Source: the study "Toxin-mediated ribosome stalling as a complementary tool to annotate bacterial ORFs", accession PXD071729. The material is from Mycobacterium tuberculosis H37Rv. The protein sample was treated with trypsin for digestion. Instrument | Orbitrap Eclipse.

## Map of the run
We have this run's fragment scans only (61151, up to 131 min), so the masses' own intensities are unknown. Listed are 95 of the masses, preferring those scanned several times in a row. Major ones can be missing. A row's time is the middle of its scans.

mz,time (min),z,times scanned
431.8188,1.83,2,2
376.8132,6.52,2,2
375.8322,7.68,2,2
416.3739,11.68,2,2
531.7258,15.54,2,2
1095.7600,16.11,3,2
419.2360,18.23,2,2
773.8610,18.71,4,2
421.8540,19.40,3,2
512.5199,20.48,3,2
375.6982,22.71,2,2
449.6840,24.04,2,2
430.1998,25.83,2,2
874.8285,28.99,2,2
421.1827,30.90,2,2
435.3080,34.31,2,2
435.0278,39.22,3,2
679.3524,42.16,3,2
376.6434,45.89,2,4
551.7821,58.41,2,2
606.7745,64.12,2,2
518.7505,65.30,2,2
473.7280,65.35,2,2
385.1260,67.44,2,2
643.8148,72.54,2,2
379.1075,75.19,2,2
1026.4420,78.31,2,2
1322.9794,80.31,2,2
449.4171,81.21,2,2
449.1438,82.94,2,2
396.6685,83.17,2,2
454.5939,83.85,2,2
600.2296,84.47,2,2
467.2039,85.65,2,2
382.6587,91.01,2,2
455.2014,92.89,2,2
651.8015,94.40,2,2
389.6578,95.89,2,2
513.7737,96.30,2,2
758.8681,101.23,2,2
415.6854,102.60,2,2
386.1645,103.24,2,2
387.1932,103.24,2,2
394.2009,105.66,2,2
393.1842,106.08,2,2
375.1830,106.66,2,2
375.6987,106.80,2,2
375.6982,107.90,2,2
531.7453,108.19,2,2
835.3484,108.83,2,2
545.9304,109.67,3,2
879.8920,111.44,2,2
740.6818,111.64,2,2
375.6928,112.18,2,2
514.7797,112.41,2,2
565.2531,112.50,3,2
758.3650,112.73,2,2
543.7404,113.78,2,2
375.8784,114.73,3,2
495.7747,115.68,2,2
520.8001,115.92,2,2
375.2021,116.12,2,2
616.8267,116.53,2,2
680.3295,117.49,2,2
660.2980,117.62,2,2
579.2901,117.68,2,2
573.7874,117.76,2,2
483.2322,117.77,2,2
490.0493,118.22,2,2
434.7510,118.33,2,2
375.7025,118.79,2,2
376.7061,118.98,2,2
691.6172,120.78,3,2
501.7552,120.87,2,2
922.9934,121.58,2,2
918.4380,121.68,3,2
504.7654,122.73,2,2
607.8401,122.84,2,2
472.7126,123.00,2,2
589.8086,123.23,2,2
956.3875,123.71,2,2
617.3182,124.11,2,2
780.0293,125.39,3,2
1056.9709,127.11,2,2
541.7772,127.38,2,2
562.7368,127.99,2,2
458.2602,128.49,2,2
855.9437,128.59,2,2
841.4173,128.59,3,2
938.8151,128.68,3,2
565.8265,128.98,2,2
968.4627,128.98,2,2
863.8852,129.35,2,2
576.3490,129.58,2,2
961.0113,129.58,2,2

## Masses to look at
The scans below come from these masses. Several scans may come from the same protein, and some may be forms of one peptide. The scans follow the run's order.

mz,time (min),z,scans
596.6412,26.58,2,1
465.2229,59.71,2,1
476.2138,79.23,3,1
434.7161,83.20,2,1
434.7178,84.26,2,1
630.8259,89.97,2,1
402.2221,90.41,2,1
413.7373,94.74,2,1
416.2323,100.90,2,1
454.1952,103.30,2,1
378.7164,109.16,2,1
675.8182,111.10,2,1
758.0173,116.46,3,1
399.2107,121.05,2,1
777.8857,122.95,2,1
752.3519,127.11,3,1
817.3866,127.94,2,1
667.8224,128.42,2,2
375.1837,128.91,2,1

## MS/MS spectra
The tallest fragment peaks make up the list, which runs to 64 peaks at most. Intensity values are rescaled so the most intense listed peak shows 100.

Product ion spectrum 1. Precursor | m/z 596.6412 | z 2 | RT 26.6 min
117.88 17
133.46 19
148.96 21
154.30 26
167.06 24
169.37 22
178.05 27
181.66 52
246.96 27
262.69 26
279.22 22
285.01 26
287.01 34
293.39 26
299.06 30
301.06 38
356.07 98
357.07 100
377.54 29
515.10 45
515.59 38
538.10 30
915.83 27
Top candidate: no peptide assigned

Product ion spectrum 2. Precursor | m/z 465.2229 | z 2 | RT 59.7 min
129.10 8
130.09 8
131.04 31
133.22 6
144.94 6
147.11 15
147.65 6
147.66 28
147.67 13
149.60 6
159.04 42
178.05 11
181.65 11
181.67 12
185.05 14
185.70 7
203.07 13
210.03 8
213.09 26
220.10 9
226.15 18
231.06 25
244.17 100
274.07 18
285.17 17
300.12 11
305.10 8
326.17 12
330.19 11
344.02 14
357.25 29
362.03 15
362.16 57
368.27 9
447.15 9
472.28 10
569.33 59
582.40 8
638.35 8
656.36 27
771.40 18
Top candidate: not identified

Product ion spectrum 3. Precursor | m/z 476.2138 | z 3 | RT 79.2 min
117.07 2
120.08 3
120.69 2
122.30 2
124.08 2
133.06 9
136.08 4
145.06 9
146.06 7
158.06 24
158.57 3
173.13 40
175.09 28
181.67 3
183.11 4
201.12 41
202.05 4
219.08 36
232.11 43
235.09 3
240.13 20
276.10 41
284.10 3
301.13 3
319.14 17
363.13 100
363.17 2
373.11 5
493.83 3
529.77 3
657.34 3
Top candidate: no confident match

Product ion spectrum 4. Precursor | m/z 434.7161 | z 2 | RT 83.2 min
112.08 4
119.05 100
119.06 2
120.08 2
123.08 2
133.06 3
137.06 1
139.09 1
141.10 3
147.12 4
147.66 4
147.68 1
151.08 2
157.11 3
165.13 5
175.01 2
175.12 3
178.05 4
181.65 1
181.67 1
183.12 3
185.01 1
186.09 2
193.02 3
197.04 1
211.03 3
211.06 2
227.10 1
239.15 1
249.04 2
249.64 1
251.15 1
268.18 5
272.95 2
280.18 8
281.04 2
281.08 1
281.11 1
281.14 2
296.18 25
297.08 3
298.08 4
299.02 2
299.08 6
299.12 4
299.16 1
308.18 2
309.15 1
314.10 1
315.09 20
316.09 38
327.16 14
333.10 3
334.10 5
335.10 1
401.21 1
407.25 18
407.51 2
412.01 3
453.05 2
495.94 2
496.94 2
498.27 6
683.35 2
Top candidate: ANGQPPER
Match confidence: good, 90%
Assignments:
m/z 157.11: y(1)-18
m/z 175.12: y(1)
m/z 186.09: b(2)
m/z 249.64: y(4)^2
m/z 401.21: y(3)
m/z 498.27: y(4)
m/z 683.35: y(6)

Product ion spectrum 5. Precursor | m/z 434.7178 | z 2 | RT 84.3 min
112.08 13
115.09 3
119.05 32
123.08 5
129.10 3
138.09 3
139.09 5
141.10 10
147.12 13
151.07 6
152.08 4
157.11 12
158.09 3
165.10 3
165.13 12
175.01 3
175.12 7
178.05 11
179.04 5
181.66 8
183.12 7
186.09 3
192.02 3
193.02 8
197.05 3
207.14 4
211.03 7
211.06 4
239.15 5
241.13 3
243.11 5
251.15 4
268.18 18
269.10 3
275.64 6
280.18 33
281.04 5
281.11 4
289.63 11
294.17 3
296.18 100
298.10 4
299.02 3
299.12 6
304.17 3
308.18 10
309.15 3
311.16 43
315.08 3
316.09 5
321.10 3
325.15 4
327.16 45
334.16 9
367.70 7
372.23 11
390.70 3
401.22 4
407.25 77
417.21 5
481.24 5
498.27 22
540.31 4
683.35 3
The same precursor as scan 4. The peaks in common include that scan's b(2), y(1), y(3), y(4) and y(6).
Top candidate: ANGQPPER
Match confidence: good, 90%
Assignments:
m/z 157.11: y(1)-18
m/z 158.09: a(2)
m/z 175.12: y(1)
m/z 186.09: b(2)
m/z 241.13: y(4)-17^2
m/z 243.11: b(3)
m/z 401.22: y(3)
m/z 481.24: y(4)-17
m/z 498.27: y(4)
m/z 683.35: y(6)

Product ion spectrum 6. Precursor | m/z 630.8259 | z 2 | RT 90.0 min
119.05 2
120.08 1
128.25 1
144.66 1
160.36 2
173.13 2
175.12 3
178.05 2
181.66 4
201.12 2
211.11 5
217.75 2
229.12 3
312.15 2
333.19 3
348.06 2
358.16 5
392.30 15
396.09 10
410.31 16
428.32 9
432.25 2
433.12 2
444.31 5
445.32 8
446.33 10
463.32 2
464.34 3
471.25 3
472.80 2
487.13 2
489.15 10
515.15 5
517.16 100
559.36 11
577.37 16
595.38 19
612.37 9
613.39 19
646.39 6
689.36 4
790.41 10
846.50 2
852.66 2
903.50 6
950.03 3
Top candidate: [+42.0106]-SVELTQEVSAR
Match confidence: good, 90%
Assignments:
m/z 175.12: y(1)
m/z 201.12: a(2)
m/z 211.11: b(2)-18
m/z 229.12: b(2)
m/z 333.19: y(3)
m/z 358.16: b(3)
m/z 432.25: y(4)
m/z 471.25: b(4)
m/z 689.36: y(6)
m/z 790.41: y(7)
m/z 903.50: y(8)

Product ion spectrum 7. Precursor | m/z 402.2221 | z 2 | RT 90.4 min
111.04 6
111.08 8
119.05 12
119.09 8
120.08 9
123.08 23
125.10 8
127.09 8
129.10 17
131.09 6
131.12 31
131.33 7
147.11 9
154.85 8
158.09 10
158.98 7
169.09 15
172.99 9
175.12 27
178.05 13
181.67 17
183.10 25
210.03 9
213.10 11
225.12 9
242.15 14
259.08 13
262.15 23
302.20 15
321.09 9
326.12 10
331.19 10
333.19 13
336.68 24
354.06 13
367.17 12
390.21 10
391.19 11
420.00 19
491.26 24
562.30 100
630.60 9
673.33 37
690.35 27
Top candidate: LQATQSR
Match confidence: firm, 99%
Assignments:
m/z 158.09: y(1)-17
m/z 175.12: y(1)
m/z 225.12: b(2)-17
m/z 242.15: b(2)
m/z 262.15: y(2)
m/z 336.68: y(6)-18^2
m/z 390.21: y(3)
m/z 491.26: y(4)
m/z 562.30: y(5)
m/z 673.33: y(6)-17
m/z 690.35: y(6)

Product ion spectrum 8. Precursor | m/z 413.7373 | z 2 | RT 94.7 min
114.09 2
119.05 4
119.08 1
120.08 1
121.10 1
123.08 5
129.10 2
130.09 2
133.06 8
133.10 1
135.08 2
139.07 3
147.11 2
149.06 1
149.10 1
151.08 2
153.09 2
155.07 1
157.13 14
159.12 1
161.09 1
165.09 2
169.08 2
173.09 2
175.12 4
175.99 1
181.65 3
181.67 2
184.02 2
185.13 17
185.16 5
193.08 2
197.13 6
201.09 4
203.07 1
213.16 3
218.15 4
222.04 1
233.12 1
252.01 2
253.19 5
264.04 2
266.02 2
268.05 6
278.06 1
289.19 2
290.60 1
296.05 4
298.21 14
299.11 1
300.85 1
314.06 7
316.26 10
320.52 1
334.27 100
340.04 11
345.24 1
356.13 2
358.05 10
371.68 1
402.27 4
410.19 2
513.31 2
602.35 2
Top candidate: [-17.0265]-QIAELAAK
Match confidence: good, 90%
Assignments:
m/z 129.10: y(1)-18
m/z 130.09: y(1)-17
m/z 147.11: y(1)
m/z 197.13: a(2)
m/z 218.15: y(2)
m/z 289.19: y(3)
m/z 402.27: y(4)
m/z 513.31: y(5)-18
m/z 602.35: y(6)

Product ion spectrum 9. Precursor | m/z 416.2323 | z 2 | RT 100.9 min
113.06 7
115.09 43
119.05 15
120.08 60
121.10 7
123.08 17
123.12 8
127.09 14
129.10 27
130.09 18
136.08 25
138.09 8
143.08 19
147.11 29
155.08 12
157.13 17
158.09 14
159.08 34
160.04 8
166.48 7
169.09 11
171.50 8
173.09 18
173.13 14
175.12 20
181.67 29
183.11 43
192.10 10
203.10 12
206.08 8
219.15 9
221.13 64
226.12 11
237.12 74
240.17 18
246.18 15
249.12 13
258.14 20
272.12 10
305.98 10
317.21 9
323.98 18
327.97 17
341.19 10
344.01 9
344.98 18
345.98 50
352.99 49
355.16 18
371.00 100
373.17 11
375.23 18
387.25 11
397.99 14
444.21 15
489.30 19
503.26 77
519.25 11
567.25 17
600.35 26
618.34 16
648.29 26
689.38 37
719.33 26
Top candidate: AAAEATAVK
Match confidence: good, 90%
Assignments:
m/z 115.09: a(2)
m/z 129.10: y(1)-18
m/z 130.09: y(1)-17
m/z 143.08: b(2)
m/z 147.11: y(1)
m/z 246.18: y(2)
m/z 317.21: y(3)
m/z 489.30: y(5)
m/z 618.34: y(6)
m/z 689.38: y(7)

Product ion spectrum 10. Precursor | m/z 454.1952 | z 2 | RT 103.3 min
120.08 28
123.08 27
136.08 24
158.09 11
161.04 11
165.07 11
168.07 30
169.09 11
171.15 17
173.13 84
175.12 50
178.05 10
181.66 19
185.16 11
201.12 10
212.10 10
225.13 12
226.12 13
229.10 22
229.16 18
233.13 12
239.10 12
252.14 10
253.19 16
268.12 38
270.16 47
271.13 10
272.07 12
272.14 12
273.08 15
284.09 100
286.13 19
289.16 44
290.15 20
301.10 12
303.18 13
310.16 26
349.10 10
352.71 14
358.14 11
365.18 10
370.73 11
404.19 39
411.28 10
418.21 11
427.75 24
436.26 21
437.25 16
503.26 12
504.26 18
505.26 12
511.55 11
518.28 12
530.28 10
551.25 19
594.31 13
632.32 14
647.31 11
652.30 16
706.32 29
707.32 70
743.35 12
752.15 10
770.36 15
Top candidate: unknown

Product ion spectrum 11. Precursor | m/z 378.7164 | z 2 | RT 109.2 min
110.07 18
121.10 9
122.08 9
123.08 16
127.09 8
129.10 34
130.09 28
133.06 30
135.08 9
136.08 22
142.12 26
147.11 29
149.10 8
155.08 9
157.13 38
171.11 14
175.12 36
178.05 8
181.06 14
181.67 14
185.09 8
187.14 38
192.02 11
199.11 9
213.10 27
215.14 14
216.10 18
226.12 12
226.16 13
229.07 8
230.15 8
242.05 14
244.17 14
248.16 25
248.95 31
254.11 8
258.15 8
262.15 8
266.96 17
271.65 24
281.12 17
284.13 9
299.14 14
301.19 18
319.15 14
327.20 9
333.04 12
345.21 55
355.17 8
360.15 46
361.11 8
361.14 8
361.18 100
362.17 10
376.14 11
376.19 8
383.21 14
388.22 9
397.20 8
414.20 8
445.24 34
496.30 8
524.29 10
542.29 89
Top candidate: ITPGSGPK
Match confidence: firm, 99%
Assignments:
m/z 129.10: y(1)-18
m/z 130.09: y(1)-17
m/z 147.11: y(1)
m/z 187.14: a(2)
m/z 215.14: b(2)
m/z 226.16: y(2)-18
m/z 244.17: y(2)
m/z 271.65: y(6)^2
m/z 299.14: internal PGSG
m/z 301.19: y(3)
m/z 388.22: y(4)
m/z 445.24: y(5)
m/z 524.29: y(6)-18
m/z 542.29: y(6)

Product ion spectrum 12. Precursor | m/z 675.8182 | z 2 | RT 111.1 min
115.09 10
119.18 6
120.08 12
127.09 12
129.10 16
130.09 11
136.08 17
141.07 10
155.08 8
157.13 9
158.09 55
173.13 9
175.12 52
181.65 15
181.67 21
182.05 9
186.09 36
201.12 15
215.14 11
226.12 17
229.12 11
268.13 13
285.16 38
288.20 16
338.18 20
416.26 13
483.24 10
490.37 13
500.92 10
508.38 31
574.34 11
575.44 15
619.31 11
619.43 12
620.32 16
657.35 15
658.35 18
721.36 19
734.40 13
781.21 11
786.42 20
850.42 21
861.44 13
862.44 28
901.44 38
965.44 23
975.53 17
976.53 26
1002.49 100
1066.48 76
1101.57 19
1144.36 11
Top candidate: NAVTDEM[+15.9949]SAQLR
Match confidence: firm, 99%
Assignments:
m/z 158.09: a(2)
m/z 175.12: y(1)
m/z 186.09: b(2)
m/z 268.13: b(3)-17
m/z 285.16: b(3)
m/z 288.20: y(2)
m/z 416.26: y(3)
m/z 721.36: y(6)
m/z 786.42: y(7)-64
m/z 850.42: y(7)
m/z 901.44: y(8)-64
m/z 965.44: y(8)
m/z 1002.49: y(9)-64
m/z 1066.48: y(9)

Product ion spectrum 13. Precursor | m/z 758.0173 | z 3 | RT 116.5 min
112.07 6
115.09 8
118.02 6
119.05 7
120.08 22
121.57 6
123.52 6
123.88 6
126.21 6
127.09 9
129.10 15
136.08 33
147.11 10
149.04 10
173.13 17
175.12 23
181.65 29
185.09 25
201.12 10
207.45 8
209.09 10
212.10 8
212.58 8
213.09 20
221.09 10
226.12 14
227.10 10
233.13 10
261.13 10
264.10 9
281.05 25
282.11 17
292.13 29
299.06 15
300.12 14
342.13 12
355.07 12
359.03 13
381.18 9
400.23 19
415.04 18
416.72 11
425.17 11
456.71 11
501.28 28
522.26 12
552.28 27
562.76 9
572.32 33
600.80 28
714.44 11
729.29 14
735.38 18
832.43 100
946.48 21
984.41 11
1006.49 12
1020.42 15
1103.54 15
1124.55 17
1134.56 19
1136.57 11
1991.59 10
Top candidate: DPSVM[+15.9949]NSFGSVSTNPYATGPAR picked at isotope +1
Match confidence: good, 90%
Assignments:
m/z 120.08: immonium F
m/z 136.08: immonium Y
m/z 175.12: y(1)
m/z 185.09: a(2)
m/z 212.10: internal NP
m/z 213.09: b(2)
m/z 226.12: internal GPA
m/z 233.13: internal PY-28
m/z 261.13: internal PY
m/z 282.11: b(3)-18
m/z 292.13: internal SFG
m/z 300.12: b(3)
m/z 381.18: b(4)-18
m/z 400.23: y(4)
m/z 416.72: y(8)^2
m/z 501.28: y(5)
m/z 572.32: y(6)
m/z 729.29: b(7)-18
m/z 735.38: y(7)
m/z 832.43: y(8)
m/z 946.48: y(9)
m/z 1020.42: b(10)-18
m/z 1134.56: y(11)

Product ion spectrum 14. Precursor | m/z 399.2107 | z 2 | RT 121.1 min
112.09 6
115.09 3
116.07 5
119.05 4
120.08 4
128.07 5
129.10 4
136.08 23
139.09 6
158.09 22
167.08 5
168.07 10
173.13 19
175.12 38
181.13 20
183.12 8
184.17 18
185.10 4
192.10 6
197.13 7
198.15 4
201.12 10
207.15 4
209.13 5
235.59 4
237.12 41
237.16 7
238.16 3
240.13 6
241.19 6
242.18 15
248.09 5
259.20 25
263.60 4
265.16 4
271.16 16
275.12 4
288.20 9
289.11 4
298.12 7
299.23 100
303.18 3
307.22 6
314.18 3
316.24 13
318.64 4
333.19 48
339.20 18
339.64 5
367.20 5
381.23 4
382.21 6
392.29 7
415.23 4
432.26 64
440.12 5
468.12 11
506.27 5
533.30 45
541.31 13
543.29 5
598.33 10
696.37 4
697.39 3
Top candidate: TYTGSIR
Match confidence: firm, 99%
Assignments:
m/z 112.09: immonium R-17
m/z 136.08: immonium Y
m/z 158.09: y(1)-17
m/z 175.12: y(1)
m/z 237.12: a(2)
m/z 288.20: y(2)
m/z 415.23: y(4)-17
m/z 432.26: y(4)
m/z 533.30: y(5)
m/z 696.37: y(6)

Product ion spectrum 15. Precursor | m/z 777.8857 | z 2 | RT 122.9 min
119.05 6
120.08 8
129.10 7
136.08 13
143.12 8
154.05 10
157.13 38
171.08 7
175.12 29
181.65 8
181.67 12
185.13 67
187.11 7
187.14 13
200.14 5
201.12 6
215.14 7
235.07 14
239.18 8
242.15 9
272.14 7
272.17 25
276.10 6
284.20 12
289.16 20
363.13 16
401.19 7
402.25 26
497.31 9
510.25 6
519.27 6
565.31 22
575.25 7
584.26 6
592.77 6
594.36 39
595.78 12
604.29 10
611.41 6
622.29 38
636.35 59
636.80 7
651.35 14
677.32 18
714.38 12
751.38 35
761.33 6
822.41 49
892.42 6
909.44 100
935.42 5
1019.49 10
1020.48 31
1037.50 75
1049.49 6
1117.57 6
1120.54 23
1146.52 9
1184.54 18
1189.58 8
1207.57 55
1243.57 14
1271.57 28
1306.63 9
Top candidate: LAVSM[+15.9949]QSADAYLNR
Match confidence: firm, 99%
Assignments:
m/z 136.08: immonium Y
m/z 157.13: a(2)
m/z 175.12: y(1)
m/z 185.13: b(2)
m/z 187.11: internal VS
m/z 235.07: internal SM[+15.9949]
m/z 272.14: y(2)-17
m/z 276.10: internal M[+15.9949]Q
m/z 284.20: b(3)
m/z 289.16: y(2)
m/z 363.13: internal SM[+15.9949]Q
m/z 402.25: y(3)
m/z 510.25: y(9)-18^2
m/z 565.31: y(4)
m/z 584.26: y(10)-17^2
m/z 592.77: y(10)^2
m/z 636.35: y(5)
m/z 751.38: y(6)
m/z 822.41: y(7)
m/z 892.42: y(8)-17
m/z 909.44: y(8)
m/z 1019.49: y(9)-18
m/z 1020.48: y(9)-17
m/z 1037.50: y(9)
m/z 1120.54: y(10)-64
m/z 1184.54: y(10)
m/z 1207.57: y(11)-64
m/z 1271.57: y(11)

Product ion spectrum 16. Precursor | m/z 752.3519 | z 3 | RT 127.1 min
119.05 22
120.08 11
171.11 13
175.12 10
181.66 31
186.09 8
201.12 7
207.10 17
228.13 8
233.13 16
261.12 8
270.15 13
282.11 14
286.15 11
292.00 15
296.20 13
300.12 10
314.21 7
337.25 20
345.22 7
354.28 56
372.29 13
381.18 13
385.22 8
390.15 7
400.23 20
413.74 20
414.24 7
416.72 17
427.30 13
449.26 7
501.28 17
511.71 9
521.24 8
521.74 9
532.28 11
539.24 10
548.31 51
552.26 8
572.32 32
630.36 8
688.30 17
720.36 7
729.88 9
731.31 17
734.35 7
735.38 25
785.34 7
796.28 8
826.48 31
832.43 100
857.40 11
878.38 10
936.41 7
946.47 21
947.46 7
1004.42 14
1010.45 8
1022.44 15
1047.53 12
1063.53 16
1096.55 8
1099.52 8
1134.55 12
Top candidate: DPSVMNSFGSVSTNPYATGPAR
Match confidence: firm, 99%
Assignments:
m/z 120.08: immonium F
m/z 175.12: y(1)
m/z 282.11: b(3)-18
m/z 300.12: b(3)
m/z 381.18: b(4)-18
m/z 400.23: y(4)
m/z 416.72: y(8)^2
m/z 501.28: y(5)
m/z 572.32: y(6)
m/z 731.31: b(7)
m/z 735.38: y(7)
m/z 832.43: y(8)
m/z 878.38: b(8)
m/z 946.47: y(9)
m/z 1004.42: b(10)-18
m/z 1022.44: b(10)
m/z 1047.53: y(10)
m/z 1134.55: y(11)

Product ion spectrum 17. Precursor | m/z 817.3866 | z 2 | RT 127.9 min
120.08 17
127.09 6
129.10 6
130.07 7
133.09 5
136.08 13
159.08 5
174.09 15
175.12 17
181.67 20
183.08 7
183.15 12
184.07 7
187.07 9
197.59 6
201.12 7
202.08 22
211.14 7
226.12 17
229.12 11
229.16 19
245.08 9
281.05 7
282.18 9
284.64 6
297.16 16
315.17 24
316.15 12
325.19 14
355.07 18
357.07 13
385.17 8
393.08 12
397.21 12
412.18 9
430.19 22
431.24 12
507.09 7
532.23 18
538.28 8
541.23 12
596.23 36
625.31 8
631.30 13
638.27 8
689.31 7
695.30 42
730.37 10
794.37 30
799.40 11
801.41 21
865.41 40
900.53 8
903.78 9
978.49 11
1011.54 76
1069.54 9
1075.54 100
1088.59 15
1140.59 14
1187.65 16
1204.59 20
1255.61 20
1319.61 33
Top candidate: NSLDEPIAVVGM[+15.9949]GC[+57.0215]R
Match confidence: firm, 99%
Assignments:
m/z 174.09: a(2)
m/z 175.12: y(1)
m/z 183.15: internal PI-28
m/z 184.07: b(2)-18
m/z 201.12: internal SL
m/z 202.08: b(2)
m/z 211.14: internal PI
m/z 229.12: internal LD
m/z 245.08: internal DE
m/z 282.18: internal PIA
m/z 297.16: b(3)-18
m/z 315.17: b(3)
m/z 316.15: internal SLD
m/z 412.18: b(4)-18
m/z 430.19: b(4)
m/z 532.23: y(5)-64
m/z 538.28: y(10)^2
m/z 541.23: b(5)-18
m/z 596.23: y(5)
m/z 631.30: y(6)-64
m/z 638.27: b(6)-18
m/z 695.30: y(6)
m/z 730.37: y(7)-64
m/z 794.37: y(7)
m/z 801.41: y(8)-64
m/z 865.41: y(8)
m/z 978.49: y(9)
m/z 1011.54: y(10)-64
m/z 1075.54: y(10)
m/z 1140.59: y(11)-64
m/z 1204.59: y(11)
m/z 1255.61: y(12)-64
m/z 1319.61: y(12)

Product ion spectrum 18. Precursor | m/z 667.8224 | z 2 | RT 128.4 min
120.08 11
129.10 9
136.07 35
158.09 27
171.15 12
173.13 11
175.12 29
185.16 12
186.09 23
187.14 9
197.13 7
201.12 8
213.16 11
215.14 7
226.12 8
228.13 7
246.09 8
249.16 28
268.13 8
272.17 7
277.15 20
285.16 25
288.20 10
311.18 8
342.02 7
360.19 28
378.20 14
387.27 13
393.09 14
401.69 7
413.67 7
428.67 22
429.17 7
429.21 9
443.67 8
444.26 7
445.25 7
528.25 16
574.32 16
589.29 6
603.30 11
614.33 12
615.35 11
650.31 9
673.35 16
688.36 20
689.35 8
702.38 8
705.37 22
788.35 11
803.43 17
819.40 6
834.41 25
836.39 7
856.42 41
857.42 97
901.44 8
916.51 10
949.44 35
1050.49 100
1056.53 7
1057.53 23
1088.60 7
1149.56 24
Compared with scan 12, the neutral mass is about 15.99 Da lighter. Recurring here: that scan's b(2), b(3), y(1) and y(2). Moved by the same mass: scan 12's y(6) to 705.37, y(7) to 834.41, y(8) to 949.44, y(9) to 1050.49.
Top candidate: NAVTDEMSAQLR
Match confidence: firm, 99%
Assignments:
m/z 158.09: a(2)
m/z 175.12: y(1)
m/z 186.09: b(2)
m/z 268.13: b(3)-17
m/z 285.16: b(3)
m/z 288.20: y(2)
m/z 705.37: y(6)
m/z 834.41: y(7)
m/z 949.44: y(8)
m/z 1050.49: y(9)
m/z 1149.56: y(10)
Further peaks fit a co-eluting peptide: YLTVPAEDATPR [z=2] - y(2) 272.17, b(2) 277.15, b(3) 378.20, y(4) 444.26, b(5) 574.32, y(8) 856.42, y(10) 1056.53

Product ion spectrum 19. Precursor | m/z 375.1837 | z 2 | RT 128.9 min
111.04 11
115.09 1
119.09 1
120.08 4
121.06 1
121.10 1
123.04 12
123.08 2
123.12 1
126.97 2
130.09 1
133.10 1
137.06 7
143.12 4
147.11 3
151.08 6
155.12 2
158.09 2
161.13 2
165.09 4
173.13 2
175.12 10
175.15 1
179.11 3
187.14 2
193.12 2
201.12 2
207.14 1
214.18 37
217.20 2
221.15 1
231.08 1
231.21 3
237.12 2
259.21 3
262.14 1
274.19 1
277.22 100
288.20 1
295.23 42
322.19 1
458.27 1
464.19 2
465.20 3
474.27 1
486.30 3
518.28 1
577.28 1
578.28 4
Top candidate: no reliable match

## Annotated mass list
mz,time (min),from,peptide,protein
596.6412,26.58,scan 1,unknown,-
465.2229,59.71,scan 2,unknown,-
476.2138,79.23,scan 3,unknown,-
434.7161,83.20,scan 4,ANGQPPER,ppsA
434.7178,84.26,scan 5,ANGQPPER,ppsA
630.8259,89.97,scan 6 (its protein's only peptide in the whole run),[+42.0106]-SVELTQEVSAR,Conserved protein (O50398) (rests on one peptide)
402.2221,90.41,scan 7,LQATQSR,Conserved protein (I6XI16)
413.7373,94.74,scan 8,[-17.0265]-QIAELAAK,NADPH-dependent FMN reductase-like domain-containing protein (P95105)
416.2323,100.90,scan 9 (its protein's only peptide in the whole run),AAAEATAVK,Rv1269c (rests on one peptide)
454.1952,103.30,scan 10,unknown,-
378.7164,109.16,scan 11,ITPGSGPK,gabT
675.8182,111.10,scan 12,NAVTDEM[+15.9949]SAQLR,echA14
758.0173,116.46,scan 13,DPSVM[+15.9949]NSFGSVSTNPYATGPAR picked at isotope +1,Rv3778c
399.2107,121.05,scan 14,TYTGSIR,Rv0726c
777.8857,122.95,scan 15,LAVSM[+15.9949]QSADAYLNR,Rv3778c
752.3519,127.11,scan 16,DPSVMNSFGSVSTNPYATGPAR,Rv3778c
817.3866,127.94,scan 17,NSLDEPIAVVGM[+15.9949]GC[+57.0215]R,ppsA
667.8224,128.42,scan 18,NAVTDEMSAQLR,echA14
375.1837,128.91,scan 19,unknown,-

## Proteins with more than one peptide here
- Scans 4, 5 and 17: 2 peptides of Phenolphthiocerol/phthiocerol polyketide synthase subunit A (ppsA, P9WQE7). These scans cover residues 98-112 and 1122-1129 of its 1876 residues.
- Scans 13, 15 and 16: 2 peptides of Uncharacterized protein Rv3778c (Rv3778c, P9WQ67). These scans cover residues 232-253 and 289-302 of its 398 residues.